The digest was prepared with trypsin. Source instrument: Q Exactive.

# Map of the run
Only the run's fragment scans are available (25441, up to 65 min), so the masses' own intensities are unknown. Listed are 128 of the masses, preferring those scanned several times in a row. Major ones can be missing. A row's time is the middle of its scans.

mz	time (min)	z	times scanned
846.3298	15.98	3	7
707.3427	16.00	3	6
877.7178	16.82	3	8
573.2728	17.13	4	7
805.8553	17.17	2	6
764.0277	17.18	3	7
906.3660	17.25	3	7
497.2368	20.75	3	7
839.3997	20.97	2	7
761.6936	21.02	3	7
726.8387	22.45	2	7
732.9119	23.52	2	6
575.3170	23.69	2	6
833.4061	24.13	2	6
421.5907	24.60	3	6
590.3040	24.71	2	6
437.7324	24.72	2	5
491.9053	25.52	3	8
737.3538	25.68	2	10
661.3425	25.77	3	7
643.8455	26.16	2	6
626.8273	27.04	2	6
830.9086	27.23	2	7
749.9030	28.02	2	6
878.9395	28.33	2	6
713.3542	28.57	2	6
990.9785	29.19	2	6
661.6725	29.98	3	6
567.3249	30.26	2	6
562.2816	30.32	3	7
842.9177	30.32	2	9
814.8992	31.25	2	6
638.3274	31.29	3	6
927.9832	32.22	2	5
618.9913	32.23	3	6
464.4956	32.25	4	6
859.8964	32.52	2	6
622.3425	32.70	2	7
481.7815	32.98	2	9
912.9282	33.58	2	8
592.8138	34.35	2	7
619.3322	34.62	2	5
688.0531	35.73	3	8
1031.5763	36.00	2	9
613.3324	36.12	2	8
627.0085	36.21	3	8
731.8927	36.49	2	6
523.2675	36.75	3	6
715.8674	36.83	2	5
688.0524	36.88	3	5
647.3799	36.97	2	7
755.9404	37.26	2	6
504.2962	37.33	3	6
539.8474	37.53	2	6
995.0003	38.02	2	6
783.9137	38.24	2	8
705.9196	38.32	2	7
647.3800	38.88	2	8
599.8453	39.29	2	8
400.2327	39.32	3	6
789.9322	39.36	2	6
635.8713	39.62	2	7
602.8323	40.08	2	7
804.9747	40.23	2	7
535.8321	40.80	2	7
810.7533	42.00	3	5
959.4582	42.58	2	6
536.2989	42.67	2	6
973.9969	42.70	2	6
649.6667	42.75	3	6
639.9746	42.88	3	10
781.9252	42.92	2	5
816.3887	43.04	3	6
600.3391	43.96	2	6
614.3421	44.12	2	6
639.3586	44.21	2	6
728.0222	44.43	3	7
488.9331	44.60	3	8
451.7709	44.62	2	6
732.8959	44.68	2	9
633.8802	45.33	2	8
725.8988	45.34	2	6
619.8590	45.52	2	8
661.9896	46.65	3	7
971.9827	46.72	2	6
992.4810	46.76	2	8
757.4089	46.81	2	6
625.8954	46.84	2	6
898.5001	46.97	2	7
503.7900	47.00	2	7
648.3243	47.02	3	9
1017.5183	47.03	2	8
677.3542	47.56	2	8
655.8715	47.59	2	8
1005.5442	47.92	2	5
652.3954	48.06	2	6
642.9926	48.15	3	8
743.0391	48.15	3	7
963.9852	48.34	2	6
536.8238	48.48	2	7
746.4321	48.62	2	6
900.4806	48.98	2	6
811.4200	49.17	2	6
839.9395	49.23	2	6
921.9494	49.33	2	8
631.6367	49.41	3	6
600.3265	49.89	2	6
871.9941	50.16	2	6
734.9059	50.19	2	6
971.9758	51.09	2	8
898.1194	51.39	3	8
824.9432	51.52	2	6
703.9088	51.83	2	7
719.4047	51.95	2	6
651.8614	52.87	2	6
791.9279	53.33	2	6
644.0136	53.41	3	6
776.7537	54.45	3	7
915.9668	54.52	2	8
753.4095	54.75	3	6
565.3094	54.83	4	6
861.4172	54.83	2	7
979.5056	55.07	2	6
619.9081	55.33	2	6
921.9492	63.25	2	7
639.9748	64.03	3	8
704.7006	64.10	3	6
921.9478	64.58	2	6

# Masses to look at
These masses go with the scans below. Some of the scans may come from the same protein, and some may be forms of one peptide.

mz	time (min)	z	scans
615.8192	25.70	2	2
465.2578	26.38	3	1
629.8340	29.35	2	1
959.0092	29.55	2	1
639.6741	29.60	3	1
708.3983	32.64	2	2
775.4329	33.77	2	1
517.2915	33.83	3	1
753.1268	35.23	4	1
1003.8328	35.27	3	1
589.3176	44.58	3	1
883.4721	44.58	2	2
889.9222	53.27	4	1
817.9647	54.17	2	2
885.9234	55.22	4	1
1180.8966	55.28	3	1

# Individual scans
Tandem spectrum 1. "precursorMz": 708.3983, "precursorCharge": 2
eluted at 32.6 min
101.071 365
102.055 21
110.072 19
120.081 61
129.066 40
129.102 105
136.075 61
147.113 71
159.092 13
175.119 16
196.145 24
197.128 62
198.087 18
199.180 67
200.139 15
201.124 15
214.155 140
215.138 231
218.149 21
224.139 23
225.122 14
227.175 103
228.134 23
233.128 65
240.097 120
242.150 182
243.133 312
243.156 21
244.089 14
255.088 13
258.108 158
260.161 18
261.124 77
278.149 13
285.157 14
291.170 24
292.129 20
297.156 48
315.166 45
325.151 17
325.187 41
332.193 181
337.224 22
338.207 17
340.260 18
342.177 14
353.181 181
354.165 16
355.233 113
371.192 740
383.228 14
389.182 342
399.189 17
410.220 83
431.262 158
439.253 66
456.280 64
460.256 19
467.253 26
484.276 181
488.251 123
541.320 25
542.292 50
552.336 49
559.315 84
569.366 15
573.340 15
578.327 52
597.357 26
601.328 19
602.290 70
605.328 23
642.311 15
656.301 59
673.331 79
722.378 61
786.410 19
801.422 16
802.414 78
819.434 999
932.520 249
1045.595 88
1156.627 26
Peptide matches:
1. IEQLLPYQVNAK (almost certain, 99%)
Explained peaks:
m/z 819.434: y7
m/z 371.192: b3
m/z 101.071: imm Q
m/z 389.182: PYQ internal
m/z 243.133: b2
m/z 932.520: y8
m/z 215.138: a2
m/z 242.150: QL internal
m/z 484.276: b4
m/z 353.181: b3-H2O
m/z 332.193: y3
m/z 258.108: EQ internal
m/z 431.262: y4
m/z 214.155: QL-CO internal
m/z 488.251: PYQV internal
m/z 240.097: EQ-H2O internal
m/z 355.233: QLL internal
m/z 129.102: y1-H2O
m/z 227.175: LL internal
m/z 1045.595: y9
m/z 559.315: y5
m/z 410.220: y7^2
m/z 673.331: PYQVNA internal
m/z 802.414: y7-NH3
m/z 261.124: PY internal
m/z 147.113: y1
m/z 602.290: PYQVN internal
m/z 199.180: LL-CO internal
m/z 233.128: PY-CO internal
m/z 456.280: a4
m/z 136.075: imm Y
m/z 722.378: y6
m/z 542.292: y5-NH3
m/z 315.166: y3-NH3
m/z 597.357: b5
m/z 1156.627: y10-NH3
m/z 467.253: b4-NH3
m/z 228.134: QV internal
m/z 102.055: imm E
m/z 218.149: y2
m/z 292.129: YQ internal
m/z 354.165: b3-NH3
m/z 200.139: y2-H2O
m/z 569.366: a5
m/z 201.124: y2-NH3
m/z 342.177: QVN internal
m/z 225.122: b2-H2O
m/z 285.157: VNA internal

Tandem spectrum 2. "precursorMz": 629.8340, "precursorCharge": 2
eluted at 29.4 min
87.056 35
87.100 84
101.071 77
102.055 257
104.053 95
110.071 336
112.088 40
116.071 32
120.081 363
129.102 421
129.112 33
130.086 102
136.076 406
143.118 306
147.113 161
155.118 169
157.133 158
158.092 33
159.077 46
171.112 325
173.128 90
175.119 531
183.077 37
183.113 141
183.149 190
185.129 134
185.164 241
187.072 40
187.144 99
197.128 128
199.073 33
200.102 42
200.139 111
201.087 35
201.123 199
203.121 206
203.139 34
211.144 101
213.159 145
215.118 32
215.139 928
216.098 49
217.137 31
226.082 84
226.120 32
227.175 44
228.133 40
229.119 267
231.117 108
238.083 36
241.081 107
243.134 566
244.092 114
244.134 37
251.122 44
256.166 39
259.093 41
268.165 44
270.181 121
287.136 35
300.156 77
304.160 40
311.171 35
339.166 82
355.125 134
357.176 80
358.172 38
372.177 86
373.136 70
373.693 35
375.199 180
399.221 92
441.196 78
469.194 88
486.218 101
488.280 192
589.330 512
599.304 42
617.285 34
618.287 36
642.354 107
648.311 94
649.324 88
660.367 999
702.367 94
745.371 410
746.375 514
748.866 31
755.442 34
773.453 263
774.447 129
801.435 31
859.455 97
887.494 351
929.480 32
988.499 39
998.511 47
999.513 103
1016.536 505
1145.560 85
Peptide matches:
1. LEENLATLAER (almost certain, 99%)
Explained peaks:
m/z 660.367: y6
m/z 215.139: a2
m/z 243.134: b2
m/z 175.119: y1
m/z 589.330: y5
m/z 1016.536: y9
m/z 887.494: y8
m/z 773.453: y7
m/z 102.055: imm E
m/z 488.280: y4
m/z 375.199: y3
m/z 355.125: EEN-H2O internal
m/z 642.354: y6-H2O
m/z 999.513: y9-NH3
m/z 486.218: b4
m/z 469.194: b4-NH3
m/z 372.177: b3
m/z 339.166: ENL-H2O internal
m/z 357.176: ENL internal
m/z 373.136: EEN internal
m/z 599.304: b5
m/z 112.088: imm R-NH3
m/z 304.160: y2
m/z 358.172: y3-NH3
m/z 87.056: imm N
m/z 287.136: y2-NH3
m/z 755.442: y7-H2O
m/z 129.112: imm R
m/z 158.092: y1-NH3

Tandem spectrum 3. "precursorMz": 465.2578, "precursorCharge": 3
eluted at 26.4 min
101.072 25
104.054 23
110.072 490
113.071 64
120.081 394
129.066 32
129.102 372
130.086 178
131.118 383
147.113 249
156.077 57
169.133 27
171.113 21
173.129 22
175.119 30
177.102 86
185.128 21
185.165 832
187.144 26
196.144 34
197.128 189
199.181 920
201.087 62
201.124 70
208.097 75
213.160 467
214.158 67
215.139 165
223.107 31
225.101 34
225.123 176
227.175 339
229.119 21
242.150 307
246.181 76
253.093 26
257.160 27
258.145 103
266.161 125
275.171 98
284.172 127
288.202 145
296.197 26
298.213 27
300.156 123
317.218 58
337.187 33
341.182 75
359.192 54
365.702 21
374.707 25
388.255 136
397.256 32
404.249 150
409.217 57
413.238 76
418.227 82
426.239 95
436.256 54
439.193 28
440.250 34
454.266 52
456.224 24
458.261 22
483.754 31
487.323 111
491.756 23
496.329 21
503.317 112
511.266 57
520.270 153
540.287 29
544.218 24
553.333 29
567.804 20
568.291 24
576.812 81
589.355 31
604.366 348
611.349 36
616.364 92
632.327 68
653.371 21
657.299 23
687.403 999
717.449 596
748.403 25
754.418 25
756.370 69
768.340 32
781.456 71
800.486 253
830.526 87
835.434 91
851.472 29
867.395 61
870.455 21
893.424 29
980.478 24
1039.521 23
Peptide matches:
1. LQLGFSHDIVHK (almost certain, 99%)
Explained peaks:
m/z 110.072: imm H
m/z 120.081: imm F
m/z 129.102: y1-H2O
m/z 242.150: b2
m/z 147.113: y1
m/z 130.086: y1-NH3
m/z 225.123: b2-NH3
m/z 520.270: y9^2
m/z 284.172: y2
m/z 266.161: y2-H2O
m/z 835.434: y7
m/z 418.227: y7^2
m/z 576.812: y10^2
m/z 632.327: y11-NH3^2
m/z 214.158: a2
m/z 409.217: y7-H2O^2
m/z 511.266: y9-H2O^2
m/z 611.349: y5
m/z 374.707: y6^2
m/z 101.072: imm Q
m/z 748.403: y6
m/z 568.291: y10-NH3^2
m/z 491.756: y8^2
m/z 1039.521: y9
m/z 365.702: y6-H2O^2
m/z 496.329: y4
m/z 567.804: y10-H2O^2
Probably co-isolated: VLITVSAVK (2+, m/z 465.30): b2 213.160, y2 246.181, y3 317.218, y4 404.249, y5 503.317, y6 604.366, y7 717.449

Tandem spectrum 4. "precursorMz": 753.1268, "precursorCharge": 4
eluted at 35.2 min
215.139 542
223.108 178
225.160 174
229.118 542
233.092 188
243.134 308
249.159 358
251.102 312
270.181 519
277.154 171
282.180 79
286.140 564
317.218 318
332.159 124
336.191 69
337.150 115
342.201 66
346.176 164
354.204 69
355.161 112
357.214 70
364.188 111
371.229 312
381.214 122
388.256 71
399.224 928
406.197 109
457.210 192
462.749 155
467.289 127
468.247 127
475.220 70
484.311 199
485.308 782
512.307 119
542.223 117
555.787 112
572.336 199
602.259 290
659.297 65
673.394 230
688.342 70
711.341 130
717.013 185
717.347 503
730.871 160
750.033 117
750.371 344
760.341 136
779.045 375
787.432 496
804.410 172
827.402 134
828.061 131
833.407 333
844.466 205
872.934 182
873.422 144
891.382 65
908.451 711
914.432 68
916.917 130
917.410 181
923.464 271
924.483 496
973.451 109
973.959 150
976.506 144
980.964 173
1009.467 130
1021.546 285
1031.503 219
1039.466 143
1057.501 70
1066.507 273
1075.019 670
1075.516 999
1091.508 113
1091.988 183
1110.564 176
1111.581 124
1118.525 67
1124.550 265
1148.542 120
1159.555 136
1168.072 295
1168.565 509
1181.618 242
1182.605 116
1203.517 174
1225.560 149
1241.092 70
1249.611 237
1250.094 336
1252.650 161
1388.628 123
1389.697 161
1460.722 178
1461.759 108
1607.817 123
Peptide matches:
1. LGVEIYSVSTDTHFAHAAWHNTSPAIGK (almost certain, 99%)
Explained peaks:
m/z 1075.516: y20^2+i
m/z 399.224: b4
m/z 485.308: y5
m/z 1075.019: y20^2
m/z 286.140: GVE internal
m/z 215.139: EI-CO internal
m/z 229.118: VE internal
m/z 270.181: b3
m/z 1168.565: y22^2+i
m/z 924.483: y9
m/z 787.432: y8
m/z 779.045: y22^3
m/z 249.159: IY-CO internal
m/z 833.407: y23^3
m/z 317.218: y3
m/z 371.229: y4-NH3
m/z 251.102: YS internal
m/z 243.134: EI internal
m/z 1168.072: y22^2
m/z 1066.507: y20-NH3^2
m/z 923.464: y17^2
m/z 1124.550: y21^2
m/z 1181.618: y11
m/z 1249.611: y23^2
m/z 673.394: y7
m/z 1031.503: y19^2
m/z 572.336: y6
m/z 484.311: a5
m/z 233.092: YS-H2O internal
m/z 717.013: y20^3
m/z 872.934: y16^2
m/z 1460.722: y14
m/z 223.108: YS-CO internal
m/z 1110.564: y10
m/z 980.964: y18^2
m/z 804.410: y15^2
m/z 277.154: IY internal
m/z 346.176: IYS-H2O internal
m/z 1252.650: y12
m/z 1389.697: y13
m/z 730.871: y14^2
m/z 462.749: y9^2
m/z 1159.555: y22-NH3^2
m/z 1607.817: y15
m/z 381.214: b4-H2O
m/z 512.307: b5
m/z 750.033: y21^3
m/z 555.787: y10^2
m/z 364.188: IYS internal
m/z 406.197: EIY internal
m/z 282.180: PAI internal
m/z 388.256: y4
m/z 1241.092: y23-NH3^2
m/z 342.201: VEI internal

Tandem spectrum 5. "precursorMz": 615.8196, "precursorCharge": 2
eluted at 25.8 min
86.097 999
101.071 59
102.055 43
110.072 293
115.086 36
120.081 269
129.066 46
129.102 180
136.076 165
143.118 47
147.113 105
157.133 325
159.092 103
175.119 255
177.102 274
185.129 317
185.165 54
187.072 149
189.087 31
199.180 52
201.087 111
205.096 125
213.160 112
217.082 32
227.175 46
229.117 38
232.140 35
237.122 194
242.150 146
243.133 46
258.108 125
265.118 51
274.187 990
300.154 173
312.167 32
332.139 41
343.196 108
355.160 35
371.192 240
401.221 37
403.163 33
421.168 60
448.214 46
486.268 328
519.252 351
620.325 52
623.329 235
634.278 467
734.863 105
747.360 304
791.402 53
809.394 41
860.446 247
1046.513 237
Peptide matches:
1. LAGELIDASEGR (almost certain, 99%)
Explained peaks:
m/z 86.097: imm L/I
m/z 634.278: y6
m/z 519.252: y5
m/z 157.133: a2
m/z 185.129: b2
m/z 747.360: y7
m/z 175.119: y1
m/z 860.446: y8
m/z 371.192: b4
m/z 1046.513: y10
m/z 300.154: GEL internal
m/z 187.072: GE internal
m/z 242.150: b3
m/z 258.108: AGE internal
m/z 343.196: a4
m/z 101.071: AG-CO internal
m/z 199.180: LI-CO internal
m/z 129.066: AG internal
m/z 448.214: y4
m/z 227.175: LI internal
m/z 243.133: EL internal
m/z 102.055: imm E
m/z 229.117: ID internal
m/z 232.140: y2
m/z 217.082: SE internal
m/z 189.087: SE-CO internal

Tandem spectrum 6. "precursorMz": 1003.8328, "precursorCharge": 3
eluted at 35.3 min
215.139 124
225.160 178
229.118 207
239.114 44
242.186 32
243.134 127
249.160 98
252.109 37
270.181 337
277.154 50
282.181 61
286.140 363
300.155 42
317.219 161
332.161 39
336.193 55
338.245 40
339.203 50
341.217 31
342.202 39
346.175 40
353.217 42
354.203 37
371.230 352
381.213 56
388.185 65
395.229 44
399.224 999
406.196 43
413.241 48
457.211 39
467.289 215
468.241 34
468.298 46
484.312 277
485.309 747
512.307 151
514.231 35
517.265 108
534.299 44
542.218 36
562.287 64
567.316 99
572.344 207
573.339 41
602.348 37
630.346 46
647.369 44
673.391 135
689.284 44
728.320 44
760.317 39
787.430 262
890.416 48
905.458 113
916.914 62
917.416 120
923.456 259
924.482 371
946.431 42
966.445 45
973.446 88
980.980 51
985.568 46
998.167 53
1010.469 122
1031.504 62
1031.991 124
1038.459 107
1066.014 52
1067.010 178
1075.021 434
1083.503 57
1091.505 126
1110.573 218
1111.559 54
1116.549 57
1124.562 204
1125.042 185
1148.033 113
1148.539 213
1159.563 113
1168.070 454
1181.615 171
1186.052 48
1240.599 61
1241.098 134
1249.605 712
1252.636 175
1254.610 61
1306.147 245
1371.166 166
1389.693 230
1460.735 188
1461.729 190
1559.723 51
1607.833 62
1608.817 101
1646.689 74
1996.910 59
The same neutral mass as scan 4, at another charge and at about the same time. Recurring here: that scan's y15, y17^2, y18^2, y19^2, y20^2, y21^2, y22^2 and y23^2.
Peptide matches:
1. LGVEIYSVSTDTHFAHAAWHNTSPAIGK (almost certain, 99%)
Explained peaks:
m/z 399.224: b4
m/z 485.309: y5
m/z 1249.605: y23^2
m/z 1168.070: y22^2
m/z 1075.021: y20^2
m/z 924.482: y9
m/z 286.140: GVE internal
m/z 371.230: y4-NH3
m/z 270.181: b3
m/z 484.312: a5
m/z 787.430: y8
m/z 923.456: y17^2
m/z 1306.147: y24^2
m/z 1389.693: y13
m/z 1110.573: y10
m/z 229.118: VE internal
m/z 572.344: y6
m/z 1124.562: y21^2
m/z 1461.729: y14+i
m/z 1460.735: y14
m/z 1252.636: y12
m/z 1181.615: y11
m/z 317.219: y3
m/z 512.307: b5
m/z 673.391: y7
m/z 1241.098: y23-NH3^2
m/z 243.134: EI internal
m/z 215.139: EI-CO internal
m/z 1159.563: y22-NH3^2
m/z 249.160: IY-CO internal
m/z 388.185: EIY-H2O internal
m/z 1031.504: y19^2
m/z 1607.833: y15
m/z 282.181: PAI internal
m/z 1240.599: y23-H2O^2
m/z 381.213: b4-H2O
m/z 998.167: precursor-NH3^3
m/z 1066.014: y20-H2O^2
m/z 980.980: y18^2
m/z 277.154: IY internal
m/z 339.203: PAIG internal
m/z 239.114: TH internal
m/z 406.196: EIY internal
m/z 342.202: VEI internal
m/z 252.109: HN internal
m/z 242.186: a3

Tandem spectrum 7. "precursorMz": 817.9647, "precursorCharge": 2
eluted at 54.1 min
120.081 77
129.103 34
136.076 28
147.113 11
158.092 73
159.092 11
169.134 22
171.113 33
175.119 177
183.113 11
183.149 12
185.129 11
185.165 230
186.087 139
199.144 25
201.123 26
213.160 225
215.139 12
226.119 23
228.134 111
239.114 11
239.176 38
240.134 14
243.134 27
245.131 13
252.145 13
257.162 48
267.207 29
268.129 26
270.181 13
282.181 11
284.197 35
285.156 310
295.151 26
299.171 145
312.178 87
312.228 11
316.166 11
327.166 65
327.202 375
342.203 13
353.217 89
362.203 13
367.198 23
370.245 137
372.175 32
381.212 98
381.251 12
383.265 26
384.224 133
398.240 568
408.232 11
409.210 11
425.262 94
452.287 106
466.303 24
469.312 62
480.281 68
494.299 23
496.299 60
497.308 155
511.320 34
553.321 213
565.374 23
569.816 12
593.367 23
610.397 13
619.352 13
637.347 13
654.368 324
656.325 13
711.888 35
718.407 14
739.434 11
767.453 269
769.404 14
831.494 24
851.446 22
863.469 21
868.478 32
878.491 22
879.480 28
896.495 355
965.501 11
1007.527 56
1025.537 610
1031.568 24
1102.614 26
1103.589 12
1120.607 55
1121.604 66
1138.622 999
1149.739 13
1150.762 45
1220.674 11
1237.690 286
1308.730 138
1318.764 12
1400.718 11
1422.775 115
Peptide matches:
1. VLNAVLEEITGALHR (almost certain, 99%)
Explained peaks:
m/z 1138.622: y10
m/z 1025.537: y9
m/z 398.240: b4
m/z 327.202: b3
m/z 896.495: y8
m/z 654.368: y6
m/z 285.156: NAV internal
m/z 1237.690: y11
m/z 767.453: y7
m/z 185.165: a2
m/z 213.160: b2
m/z 553.321: y5
m/z 175.119: y1
m/z 497.308: b5
m/z 299.171: LNA internal
m/z 186.087: NA internal
m/z 1308.730: y12
m/z 370.245: a4
m/z 1422.775: y13
m/z 228.134: LN internal
m/z 381.212: b4-NH3
m/z 425.262: y3
m/z 312.178: y2
m/z 158.092: y1-NH3
m/z 480.281: b5-NH3
m/z 1121.604: y10-H2O+i
m/z 469.312: a5
m/z 496.299: y4
m/z 1007.527: y9-H2O
m/z 1120.607: y10-H2O
m/z 711.888: y13^2
m/z 284.197: AVL internal
m/z 171.113: AV internal
m/z 868.478: b8
m/z 372.175: LEE internal
m/z 243.134: LE internal
m/z 295.151: y2-NH3
m/z 593.367: b6-NH3
m/z 851.446: b8-NH3
m/z 878.491: y8-H2O
m/z 637.347: y6-NH3
m/z 342.203: VLE internal
m/z 619.352: y11^2
m/z 610.397: b6
m/z 569.816: y10^2
m/z 215.139: IT internal
m/z 739.434: b7
m/z 1220.674: y11-NH3
m/z 408.232: y3-NH3
m/z 185.129: AL internal

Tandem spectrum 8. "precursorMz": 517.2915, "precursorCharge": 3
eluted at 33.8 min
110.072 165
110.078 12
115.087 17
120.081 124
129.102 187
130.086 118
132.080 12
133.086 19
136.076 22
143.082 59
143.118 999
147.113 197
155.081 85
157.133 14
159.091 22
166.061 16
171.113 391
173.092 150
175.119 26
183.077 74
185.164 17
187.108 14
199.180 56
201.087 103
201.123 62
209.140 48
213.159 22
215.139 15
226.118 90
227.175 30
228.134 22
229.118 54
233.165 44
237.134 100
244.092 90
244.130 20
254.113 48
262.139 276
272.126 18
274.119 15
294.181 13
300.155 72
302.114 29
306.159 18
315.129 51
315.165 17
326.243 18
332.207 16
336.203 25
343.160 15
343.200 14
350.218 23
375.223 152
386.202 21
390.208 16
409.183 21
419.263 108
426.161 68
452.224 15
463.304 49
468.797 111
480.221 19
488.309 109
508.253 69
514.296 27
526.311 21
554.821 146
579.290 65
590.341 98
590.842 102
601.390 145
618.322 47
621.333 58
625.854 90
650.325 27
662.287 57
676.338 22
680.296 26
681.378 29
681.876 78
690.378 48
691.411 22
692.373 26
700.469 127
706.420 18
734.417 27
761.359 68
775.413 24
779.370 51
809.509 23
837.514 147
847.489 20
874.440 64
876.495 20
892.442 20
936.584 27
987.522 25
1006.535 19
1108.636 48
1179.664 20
Peptide matches:
1. AVEAAGDVHVLLLDK (almost certain, 99%)
Explained peaks:
m/z 143.118: a2
m/z 171.113: b2
m/z 262.139: y2
m/z 147.113: y1
m/z 129.102: y1-H2O
m/z 110.072: imm H
m/z 375.223: y3
m/z 173.092: EA-CO internal
m/z 837.514: y7
m/z 554.821: y10^2
m/z 601.390: y5
m/z 130.086: y1-NH3
m/z 468.797: y8^2
m/z 488.309: y4
m/z 419.263: y7^2
m/z 201.087: EA internal
m/z 590.842: y11^2+i
m/z 237.134: VH internal
m/z 590.341: y11^2
m/z 244.092: AGD internal
m/z 625.854: y12^2
m/z 183.077: EA-H2O internal
m/z 300.155: b3
m/z 201.123: VE-CO internal
m/z 143.082: AA internal
m/z 199.180: LL-CO internal
m/z 229.118: VE internal
m/z 315.129: AAGD internal
m/z 463.304: HVLL internal
m/z 254.113: EAA-H2O internal
m/z 690.378: y13^2
m/z 209.140: VH-CO internal
m/z 1108.636: y10
m/z 227.175: LL internal
m/z 681.378: y13-H2O^2
m/z 936.584: y8
m/z 336.203: VHV internal
m/z 350.218: HVL internal
m/z 213.159: VL internal
m/z 526.311: y9^2
m/z 409.183: GDVH internal
m/z 244.130: y2-H2O
m/z 1179.664: y11
m/z 326.243: VLL internal
m/z 272.126: EAA internal
m/z 185.164: VL-CO internal
m/z 115.087: AA-CO internal
m/z 343.160: AGDV internal

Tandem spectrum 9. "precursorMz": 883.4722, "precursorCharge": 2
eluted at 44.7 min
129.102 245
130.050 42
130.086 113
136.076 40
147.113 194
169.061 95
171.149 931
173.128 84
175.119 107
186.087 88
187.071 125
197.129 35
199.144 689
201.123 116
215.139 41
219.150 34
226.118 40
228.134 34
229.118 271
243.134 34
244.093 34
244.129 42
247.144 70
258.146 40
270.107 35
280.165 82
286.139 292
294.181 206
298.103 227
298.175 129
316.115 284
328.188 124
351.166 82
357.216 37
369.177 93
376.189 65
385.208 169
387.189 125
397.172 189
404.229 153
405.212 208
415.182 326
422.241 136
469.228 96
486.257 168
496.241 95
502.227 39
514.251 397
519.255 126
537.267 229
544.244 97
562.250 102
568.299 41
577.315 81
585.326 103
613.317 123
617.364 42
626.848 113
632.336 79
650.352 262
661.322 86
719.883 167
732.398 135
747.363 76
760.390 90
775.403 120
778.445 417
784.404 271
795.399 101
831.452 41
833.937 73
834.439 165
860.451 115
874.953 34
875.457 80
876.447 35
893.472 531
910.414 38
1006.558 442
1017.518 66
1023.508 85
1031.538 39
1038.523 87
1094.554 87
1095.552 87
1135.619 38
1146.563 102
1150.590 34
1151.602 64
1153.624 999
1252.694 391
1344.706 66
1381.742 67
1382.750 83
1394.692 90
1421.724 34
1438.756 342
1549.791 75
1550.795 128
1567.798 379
Peptide matches:
1. VVEGEVFIDKLDQFK (almost certain, 99%)
Explained peaks:
m/z 1153.624: y9
m/z 171.149: a2
m/z 199.144: b2
m/z 893.472: y7
m/z 1006.558: y8
m/z 778.445: y6
m/z 514.251: b5
m/z 1252.694: y10
m/z 1567.798: y13
m/z 1438.756: y12
m/z 415.182: VEGE internal
m/z 286.139: VEG internal
m/z 316.115: EGE internal
m/z 229.118: VE internal
m/z 784.404: y13^2
m/z 650.352: y5
m/z 129.102: y1-H2O
m/z 537.267: y4
m/z 298.103: EGE-H2O internal
m/z 405.212: y3-NH3
m/z 294.181: y2
m/z 147.113: y1
m/z 385.208: b4
m/z 486.257: a5
m/z 719.883: y12^2
m/z 404.229: y3-H2O
m/z 422.241: y3
m/z 1550.795: y13-H2O+i
m/z 519.255: y4-H2O
m/z 187.071: EG internal
m/z 328.188: b3
m/z 613.317: b6
m/z 775.403: y13-H2O^2
m/z 201.123: VE-CO internal
m/z 626.848: y10^2
m/z 130.086: y1-NH3
m/z 585.326: a6
m/z 169.061: EG-H2O internal
m/z 496.241: b5-H2O
m/z 760.390: b7
m/z 1382.750: y11+i
m/z 577.315: y9^2
m/z 875.457: y7-H2O
m/z 632.336: y5-H2O
m/z 1549.791: y13-H2O
m/z 833.937: y14^2
m/z 247.144: VF internal
m/z 1381.742: y11
m/z 1344.706: b12
m/z 376.189: EVF internal
m/z 244.129: DK internal
m/z 1135.619: y9-H2O
m/z 357.216: a4
m/z 876.447: y7-NH3
m/z 219.150: VF-CO internal
m/z 244.093: DQ internal
m/z 874.953: precursor-NH3^2
m/z 1421.724: y12-NH3

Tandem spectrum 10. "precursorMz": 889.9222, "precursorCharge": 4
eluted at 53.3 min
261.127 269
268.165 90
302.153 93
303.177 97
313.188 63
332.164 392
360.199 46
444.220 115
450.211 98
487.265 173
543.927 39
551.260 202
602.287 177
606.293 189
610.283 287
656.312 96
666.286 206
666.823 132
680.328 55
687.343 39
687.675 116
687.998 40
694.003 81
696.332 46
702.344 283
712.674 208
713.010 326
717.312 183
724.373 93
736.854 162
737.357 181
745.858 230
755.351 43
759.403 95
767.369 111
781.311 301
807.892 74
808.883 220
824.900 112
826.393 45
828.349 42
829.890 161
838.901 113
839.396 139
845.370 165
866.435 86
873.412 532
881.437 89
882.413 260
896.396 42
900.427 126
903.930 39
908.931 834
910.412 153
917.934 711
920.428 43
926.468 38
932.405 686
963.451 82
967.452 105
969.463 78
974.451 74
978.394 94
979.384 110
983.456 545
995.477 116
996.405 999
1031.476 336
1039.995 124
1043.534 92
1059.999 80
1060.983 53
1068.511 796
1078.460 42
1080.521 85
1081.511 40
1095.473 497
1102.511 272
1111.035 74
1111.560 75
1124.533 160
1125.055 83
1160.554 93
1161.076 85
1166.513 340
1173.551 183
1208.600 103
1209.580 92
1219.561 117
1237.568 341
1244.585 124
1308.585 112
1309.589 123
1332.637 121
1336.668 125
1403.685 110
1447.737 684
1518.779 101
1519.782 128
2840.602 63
Peptide matches:
1. AAFEHAQAHQQLASWSAMLGLAAAVSQDDTM(ox)QR (almost certain, 99%)
Explained peaks:
m/z 996.405: y8
m/z 908.931: b17-H2O^2
m/z 1068.511: b20^2
m/z 917.934: b17^2
m/z 932.405: y8-CH4SO
m/z 983.456: b18^2
m/z 873.412: b16-H2O^2
m/z 1095.473: y9
m/z 1166.513: y10
m/z 1031.476: b19-NH3^2
m/z 713.010: b20^3+i
m/z 781.311: y6
m/z 610.283: b11^2
m/z 702.344: b13^2
m/z 1102.511: y10-CH4SO
m/z 882.413: b16^2
m/z 745.858: b14^2
m/z 712.674: b20^3
m/z 666.286: y5
m/z 551.260: y4
m/z 717.312: y6-CH4SO
m/z 1173.551: y11-CH4SO
m/z 737.357: b14-NH3^2
m/z 602.287: y5-CH4SO
m/z 487.265: y4-CH4SO
m/z 845.370: y7-CH4SO
m/z 736.854: b14-H2O^2
m/z 829.890: b15-H2O^2
m/z 839.396: b15^2+i
m/z 666.823: b12^2
m/z 1244.585: y12-CH4SO
m/z 1039.995: b19^2
m/z 1309.589: y12+i
m/z 1332.637: b12
m/z 1219.561: b11
m/z 838.901: b15^2
m/z 1308.585: y12
m/z 1403.685: b13
m/z 979.384: y8-NH3
m/z 450.211: y3
m/z 303.177: y2
m/z 978.394: y8-H2O
m/z 1160.554: b22^2
m/z 302.153: MLG internal
m/z 1125.055: b21^2
m/z 963.451: b9
m/z 1059.999: b20-NH3^2
m/z 974.451: b18-H2O^2
m/z 313.188: QLA internal
m/z 826.393: b8
m/z 755.351: b7
m/z 1078.460: y9-NH3

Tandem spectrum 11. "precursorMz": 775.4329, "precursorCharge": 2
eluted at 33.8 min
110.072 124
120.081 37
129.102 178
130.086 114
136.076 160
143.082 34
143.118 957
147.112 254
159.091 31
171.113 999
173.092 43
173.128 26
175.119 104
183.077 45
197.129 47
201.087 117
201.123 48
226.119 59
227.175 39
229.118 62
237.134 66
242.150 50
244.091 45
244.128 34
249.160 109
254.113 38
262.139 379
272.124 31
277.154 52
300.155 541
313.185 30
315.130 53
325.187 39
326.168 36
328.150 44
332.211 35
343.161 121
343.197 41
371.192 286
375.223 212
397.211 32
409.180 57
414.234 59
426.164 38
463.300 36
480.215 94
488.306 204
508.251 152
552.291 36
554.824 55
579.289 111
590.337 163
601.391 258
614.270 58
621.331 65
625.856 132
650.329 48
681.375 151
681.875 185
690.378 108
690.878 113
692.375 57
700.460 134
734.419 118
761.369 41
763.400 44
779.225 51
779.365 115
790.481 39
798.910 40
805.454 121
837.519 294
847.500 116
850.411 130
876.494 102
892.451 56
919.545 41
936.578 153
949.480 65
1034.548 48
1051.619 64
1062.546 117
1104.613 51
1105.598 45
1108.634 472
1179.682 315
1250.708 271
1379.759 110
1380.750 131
The same neutral mass as scan 8, in a different charge state and at about the same time. Shared peaks include scan 8's y7, y8, y10, y10^2, y11, y11^2, y12^2 and y13^2.
Peptide matches:
1. AVEAAGDVHVLLLDK (almost certain, 99%)
Explained peaks:
m/z 171.113: b2
m/z 143.118: a2
m/z 300.155: b3
m/z 1108.634: y10
m/z 262.139: y2
m/z 1179.682: y11
m/z 837.519: y7
m/z 371.192: b4
m/z 1250.708: y12
m/z 601.391: y5
m/z 147.112: y1
m/z 375.223: y3
m/z 488.306: y4
m/z 681.875: y13-NH3^2
m/z 129.102: y1-H2O
m/z 590.337: y11^2
m/z 936.578: y8
m/z 681.375: y13-H2O^2
m/z 700.460: y6
m/z 625.856: y12^2
m/z 850.411: b9
m/z 110.072: imm H
m/z 343.161: AGDV internal
m/z 1062.546: b11
m/z 201.087: EA internal
m/z 130.086: y1-NH3
m/z 690.878: y13^2+i
m/z 1379.759: y13
m/z 690.378: y13^2
m/z 237.134: VH internal
m/z 949.480: b10
m/z 1051.619: y9
m/z 229.118: VE internal
m/z 614.270: b7
m/z 409.180: GDVH internal
m/z 554.824: y10^2
m/z 315.130: AAGD internal
m/z 201.123: VE-CO internal
m/z 183.077: EA-H2O internal
m/z 244.091: AGD internal
m/z 173.092: EA-CO internal
m/z 343.197: a4
m/z 227.175: LL internal
m/z 254.113: EAA-H2O internal
m/z 463.300: HVLL internal
m/z 244.128: y2-H2O
m/z 143.082: AA internal
m/z 272.124: EAA internal

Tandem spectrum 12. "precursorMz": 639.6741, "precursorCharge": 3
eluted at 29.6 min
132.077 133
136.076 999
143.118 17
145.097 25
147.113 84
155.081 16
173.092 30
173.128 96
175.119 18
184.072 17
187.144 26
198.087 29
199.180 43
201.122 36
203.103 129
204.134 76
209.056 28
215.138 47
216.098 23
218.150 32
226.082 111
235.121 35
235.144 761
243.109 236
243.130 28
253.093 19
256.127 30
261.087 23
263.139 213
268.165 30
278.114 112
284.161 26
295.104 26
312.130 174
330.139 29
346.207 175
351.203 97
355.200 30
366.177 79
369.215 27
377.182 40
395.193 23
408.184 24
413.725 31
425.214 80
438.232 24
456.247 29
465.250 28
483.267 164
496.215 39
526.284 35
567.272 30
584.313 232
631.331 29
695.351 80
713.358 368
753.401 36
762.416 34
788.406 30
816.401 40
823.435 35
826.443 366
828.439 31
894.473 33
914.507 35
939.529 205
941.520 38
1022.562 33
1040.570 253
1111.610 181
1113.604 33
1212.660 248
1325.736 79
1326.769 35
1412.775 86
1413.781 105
Peptide matches:
1. VYNQSLTATLIETHGAAK (almost certain, 99%)
Explained peaks:
m/z 136.076: imm Y
m/z 235.144: a2
m/z 713.358: y7
m/z 826.443: y8
m/z 1040.570: y10
m/z 1212.660: y12
m/z 243.109: NQ internal
m/z 584.313: y6
m/z 263.139: b2
m/z 939.529: y9
m/z 1111.610: y11
m/z 346.207: y4
m/z 312.130: NQS-H2O internal
m/z 483.267: y5
m/z 278.114: YN internal
m/z 1413.781: y14+i
m/z 1412.775: y14
m/z 147.113: y1
m/z 695.351: y7-H2O
m/z 1325.736: y13
m/z 215.138: LT internal
m/z 377.182: b3
m/z 201.122: y2-NH3
m/z 1022.562: y10-H2O
m/z 218.150: y2
m/z 413.725: y8^2
m/z 173.092: TA internal
m/z 198.087: QS-H2O internal
m/z 330.139: NQS internal
m/z 187.144: LT-CO internal
m/z 145.097: y3^2
m/z 216.098: QS internal
m/z 155.081: TA-H2O internal

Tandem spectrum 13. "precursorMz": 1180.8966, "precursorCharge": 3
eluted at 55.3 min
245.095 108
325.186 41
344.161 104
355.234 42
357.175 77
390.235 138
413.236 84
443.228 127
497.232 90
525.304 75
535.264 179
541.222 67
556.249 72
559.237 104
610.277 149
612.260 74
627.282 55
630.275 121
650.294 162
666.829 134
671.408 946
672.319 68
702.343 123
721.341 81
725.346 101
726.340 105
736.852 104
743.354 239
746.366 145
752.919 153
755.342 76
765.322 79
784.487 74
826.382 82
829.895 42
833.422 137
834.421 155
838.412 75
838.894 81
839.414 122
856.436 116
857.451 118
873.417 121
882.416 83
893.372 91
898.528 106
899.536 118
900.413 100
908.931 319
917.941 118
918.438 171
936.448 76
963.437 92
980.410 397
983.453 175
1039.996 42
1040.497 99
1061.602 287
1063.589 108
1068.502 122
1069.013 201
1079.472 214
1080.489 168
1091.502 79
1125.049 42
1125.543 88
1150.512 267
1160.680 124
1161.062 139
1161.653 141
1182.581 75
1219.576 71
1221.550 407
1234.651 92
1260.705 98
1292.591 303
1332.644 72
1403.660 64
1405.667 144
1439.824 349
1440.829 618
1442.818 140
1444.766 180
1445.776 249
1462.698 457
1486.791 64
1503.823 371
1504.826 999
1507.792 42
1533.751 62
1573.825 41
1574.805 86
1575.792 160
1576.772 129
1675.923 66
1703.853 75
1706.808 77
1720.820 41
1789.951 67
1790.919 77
Relative to scan 10, the neutral mass is about 15.99 Da lighter. The peaks in common include that scan's b13^2, b15^2, b16^2, b17^2, b18^2, b19^2, b20^2 and b21^2. Moved by the same mass: that scan's y4 to 535.264, y5 to 650.294, y6 to 765.322, y8 to 980.410, y9 to 1079.472.
Peptide matches:
1. AAFEHAQAHQQLASWSAMLGLAAAVSQDDTMQR (almost certain, 99%)
Explained peaks:
m/z 1462.698: y14
m/z 1221.550: y11
m/z 980.410: y8
m/z 908.931: b17-H2O^2
m/z 1292.591: y12
m/z 1150.512: y10
m/z 1079.472: y9
m/z 535.264: y4
m/z 983.453: b18^2
m/z 918.438: b17^2+i
m/z 650.294: y5
m/z 1575.792: y15
m/z 610.277: b11^2
m/z 1405.667: y13
m/z 666.829: b12^2
m/z 702.343: b13^2
m/z 1068.502: b20^2
m/z 873.417: b16-H2O^2
m/z 917.941: b17^2
m/z 736.852: b14-H2O^2
m/z 1040.497: b19^2+i
m/z 963.437: b9
m/z 893.372: y7
m/z 1125.543: b21^2+i
m/z 882.416: b16^2
m/z 826.382: b8
m/z 838.894: b15^2
m/z 1091.502: b10
m/z 765.322: y6
m/z 1706.808: y16
m/z 755.342: b7
m/z 556.249: b5
m/z 1332.644: b12
m/z 1219.576: b11
m/z 1403.660: b13
m/z 627.282: b6
m/z 829.895: b15-H2O^2
m/z 1039.996: b19^2
m/z 1125.049: b21^2
m/z 355.234: LGLA internal
Probably co-isolated: AIIDSADGLPM(ox)VVYNIPALSGVK (2+, m/z 1180.13): y4 390.235, b4 413.236, y7 671.408, b8 743.354, y8 784.487, b9 856.436, y9 898.528, y10 1061.602, y14 1503.823

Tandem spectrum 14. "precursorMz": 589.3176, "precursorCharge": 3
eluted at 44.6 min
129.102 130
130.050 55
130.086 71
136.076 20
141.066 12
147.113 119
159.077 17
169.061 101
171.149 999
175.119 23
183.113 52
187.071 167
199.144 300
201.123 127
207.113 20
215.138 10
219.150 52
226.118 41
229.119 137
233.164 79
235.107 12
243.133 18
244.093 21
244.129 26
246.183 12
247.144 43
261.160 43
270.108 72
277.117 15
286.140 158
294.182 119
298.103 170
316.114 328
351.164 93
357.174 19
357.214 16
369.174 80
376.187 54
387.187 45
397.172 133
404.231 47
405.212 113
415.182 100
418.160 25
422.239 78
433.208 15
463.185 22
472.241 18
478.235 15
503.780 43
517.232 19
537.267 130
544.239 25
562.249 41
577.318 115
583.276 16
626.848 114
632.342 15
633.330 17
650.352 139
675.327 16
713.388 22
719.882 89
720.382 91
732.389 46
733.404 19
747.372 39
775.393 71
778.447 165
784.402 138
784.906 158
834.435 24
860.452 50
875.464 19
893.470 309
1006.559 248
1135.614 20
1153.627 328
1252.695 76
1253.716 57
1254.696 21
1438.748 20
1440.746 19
Same neutral mass as scan 9, in a different charge state and at about the same time. Shared peaks include scan 9's y8, y9, y9^2, y10, y10^2, y12, y12^2 and y13^2.
Peptide matches:
1. VVEGEVFIDKLDQFK (almost certain, 99%)
Explained peaks:
m/z 171.149: a2
m/z 1153.627: y9
m/z 316.114: EGE internal
m/z 893.470: y7
m/z 199.144: b2
m/z 1006.559: y8
m/z 298.103: EGE-H2O internal
m/z 187.071: EG internal
m/z 778.447: y6
m/z 286.140: VEG internal
m/z 784.906: y13^2+i
m/z 650.352: y5
m/z 784.402: y13^2
m/z 229.119: VE internal
m/z 129.102: y1-H2O
m/z 537.267: y4
m/z 201.123: VE-CO internal
m/z 294.182: y2
m/z 147.113: y1
m/z 577.318: y9^2
m/z 626.848: y10^2
m/z 405.212: y3-NH3
m/z 169.061: EG-H2O internal
m/z 415.182: VEGE internal
m/z 720.382: y12^2+i
m/z 719.882: y12^2
m/z 233.164: FI-CO internal
m/z 422.239: y3
m/z 1252.695: y10
m/z 775.393: y13-H2O^2
m/z 130.086: y1-NH3
m/z 376.187: EVF internal
m/z 219.150: VF-CO internal
m/z 404.231: y3-H2O
m/z 503.780: y8^2
m/z 261.160: FI internal
m/z 247.144: VF internal
m/z 244.129: DK internal
m/z 244.093: DQ internal
m/z 1135.614: y9-H2O
m/z 1438.748: y12
m/z 357.174: LDQ internal
m/z 875.464: y7-H2O
m/z 472.241: DKLD internal
m/z 159.077: EG-CO internal
m/z 633.330: y5-NH3
m/z 357.214: IDK internal
m/z 632.342: y5-H2O
m/z 433.208: GEVF internal

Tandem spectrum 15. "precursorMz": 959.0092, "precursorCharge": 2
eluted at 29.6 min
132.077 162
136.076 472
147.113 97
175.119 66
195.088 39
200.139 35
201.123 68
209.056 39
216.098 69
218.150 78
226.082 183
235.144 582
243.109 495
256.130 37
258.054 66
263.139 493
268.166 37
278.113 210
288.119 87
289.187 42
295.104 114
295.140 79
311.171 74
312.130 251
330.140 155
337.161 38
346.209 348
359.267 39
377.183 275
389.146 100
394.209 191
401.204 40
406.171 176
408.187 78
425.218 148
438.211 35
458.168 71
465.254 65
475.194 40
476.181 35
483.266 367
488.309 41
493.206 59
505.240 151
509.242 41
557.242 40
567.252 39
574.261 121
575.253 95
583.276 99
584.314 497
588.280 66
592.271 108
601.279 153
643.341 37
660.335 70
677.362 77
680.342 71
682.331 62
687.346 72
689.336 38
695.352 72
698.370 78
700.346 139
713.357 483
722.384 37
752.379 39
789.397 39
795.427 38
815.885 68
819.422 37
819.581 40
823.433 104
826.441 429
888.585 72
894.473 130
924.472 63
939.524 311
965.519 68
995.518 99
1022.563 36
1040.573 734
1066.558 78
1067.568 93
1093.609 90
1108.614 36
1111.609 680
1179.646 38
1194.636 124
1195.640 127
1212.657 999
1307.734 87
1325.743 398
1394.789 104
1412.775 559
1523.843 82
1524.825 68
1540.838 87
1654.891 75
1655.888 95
Same neutral mass as scan 12, in a different charge state and at about the same time. Shared peaks include scan 12's y7, y8, y9, y10, y11, y12, y13 and y14.
Peptide matches:
1. VYNQSLTATLIETHGAAK (almost certain, 99%)
Explained peaks:
m/z 1212.657: y12
m/z 1040.573: y10
m/z 1111.609: y11
m/z 235.144: a2
m/z 1412.775: y14
m/z 584.314: y6
m/z 243.109: NQ internal
m/z 263.139: b2
m/z 713.357: y7
m/z 136.076: imm Y
m/z 826.441: y8
m/z 1325.743: y13
m/z 483.266: y5
m/z 346.209: y4
m/z 939.524: y9
m/z 377.183: b3
m/z 312.130: NQS-H2O internal
m/z 278.113: YN internal
m/z 406.171: YNQ internal
m/z 330.140: NQS internal
m/z 505.240: b4
m/z 1195.640: y12-NH3
m/z 574.261: b5-H2O
m/z 592.271: b5
m/z 147.113: y1
m/z 1093.609: y11-H2O
m/z 1307.734: y13-H2O
m/z 1540.838: y15
m/z 218.150: y2
m/z 695.352: y7-H2O
m/z 687.346: b6-H2O
m/z 216.098: QS internal
m/z 201.123: y2-NH3
m/z 493.206: YNQS internal
m/z 289.187: y3
m/z 195.088: HG internal
m/z 337.161: HGAA internal
m/z 819.422: y16-NH3^2
m/z 1022.563: y10-H2O
m/z 200.139: y2-H2O

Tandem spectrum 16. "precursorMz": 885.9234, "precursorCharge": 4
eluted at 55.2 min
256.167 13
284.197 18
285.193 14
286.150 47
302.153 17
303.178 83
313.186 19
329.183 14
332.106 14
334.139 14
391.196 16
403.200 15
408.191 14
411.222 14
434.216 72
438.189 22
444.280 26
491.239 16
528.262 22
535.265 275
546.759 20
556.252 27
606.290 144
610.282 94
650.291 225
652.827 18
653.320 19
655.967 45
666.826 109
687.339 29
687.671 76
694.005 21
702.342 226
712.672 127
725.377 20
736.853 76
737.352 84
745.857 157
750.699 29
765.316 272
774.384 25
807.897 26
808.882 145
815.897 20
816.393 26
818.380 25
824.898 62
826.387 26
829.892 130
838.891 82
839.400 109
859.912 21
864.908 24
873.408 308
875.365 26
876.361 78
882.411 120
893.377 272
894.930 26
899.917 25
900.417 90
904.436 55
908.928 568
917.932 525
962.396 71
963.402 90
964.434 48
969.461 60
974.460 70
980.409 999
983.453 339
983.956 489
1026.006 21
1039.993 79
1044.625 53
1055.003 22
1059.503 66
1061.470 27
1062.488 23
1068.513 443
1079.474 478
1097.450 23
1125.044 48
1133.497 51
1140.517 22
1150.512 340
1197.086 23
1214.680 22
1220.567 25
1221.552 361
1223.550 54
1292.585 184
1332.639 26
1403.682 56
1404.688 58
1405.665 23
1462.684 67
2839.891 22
Same neutral mass as scan 13, in a different charge state and at about the same time. Shared peaks include scan 13's y7, y8, y9, y10, y11, y12, y13 and y14.
Peptide matches:
1. AAFEHAQAHQQLASWSAMLGLAAAVSQDDTMQR (almost certain, 99%)
Explained peaks:
m/z 980.409: y8
m/z 908.928: b17-H2O^2
m/z 917.932: b17^2
m/z 983.956: b18^2+i
m/z 1079.474: y9
m/z 1068.513: b20^2
m/z 1221.552: y11
m/z 1150.512: y10
m/z 983.453: b18^2
m/z 873.408: b16-H2O^2
m/z 535.265: y4
m/z 893.377: y7
m/z 765.316: y6
m/z 702.342: b13^2
m/z 650.291: y5
m/z 1292.585: y12
m/z 745.857: b14^2
m/z 829.892: b15-H2O^2
m/z 712.672: b20^3
m/z 882.411: b16^2
m/z 666.826: b12^2
m/z 839.400: b15^2+i
m/z 610.282: b11^2
m/z 737.352: b14-NH3^2
m/z 303.178: y2
m/z 838.891: b15^2
m/z 1039.993: b19^2
m/z 736.853: b14-H2O^2
m/z 434.216: y3
m/z 962.396: y8-H2O
m/z 974.460: b18-H2O^2
m/z 1462.684: y14
m/z 1059.503: b20-H2O^2
m/z 1404.688: b13+i
m/z 1403.682: b13
m/z 1133.497: y10-NH3
m/z 1125.044: b21^2
m/z 286.150: y2-NH3
m/z 655.967: b18^3
m/z 556.252: b5
m/z 1061.470: y9-H2O
m/z 875.365: y7-H2O
m/z 1332.639: b12
m/z 826.387: b8
m/z 1405.665: y13
m/z 438.189: y7-H2O^2
m/z 313.186: QLA internal
m/z 284.197: LGL internal
m/z 302.153: MLG internal
m/z 403.200: SAML internal
m/z 332.106: DDT internal
m/z 329.183: AAVS internal
m/z 256.167: LAA internal

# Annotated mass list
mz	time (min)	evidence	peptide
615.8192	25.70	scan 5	LAGELIDASEGR
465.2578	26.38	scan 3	LQLGFSHDIVHK
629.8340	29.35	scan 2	LEENLATLAER
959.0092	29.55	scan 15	VYNQSLTATLIETHGAAK
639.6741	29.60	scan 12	VYNQSLTATLIETHGAAK
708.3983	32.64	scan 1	IEQLLPYQVNAK
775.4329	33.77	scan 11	AVEAAGDVHVLLLDK
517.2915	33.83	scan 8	AVEAAGDVHVLLLDK
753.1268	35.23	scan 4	LGVEIYSVSTDTHFAHAAWHNTSPAIGK
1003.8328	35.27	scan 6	LGVEIYSVSTDTHFAHAAWHNTSPAIGK
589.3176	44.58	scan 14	VVEGEVFIDKLDQFK
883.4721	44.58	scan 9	VVEGEVFIDKLDQFK
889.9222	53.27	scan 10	AAFEHAQAHQQLASWSAMLGLAAAVSQDDTM(ox)QR
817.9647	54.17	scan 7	VLNAVLEEITGALHR
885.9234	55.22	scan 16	AAFEHAQAHQQLASWSAMLGLAAAVSQDDTMQR
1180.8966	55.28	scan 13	AAFEHAQAHQQLASWSAMLGLAAAVSQDDTMQR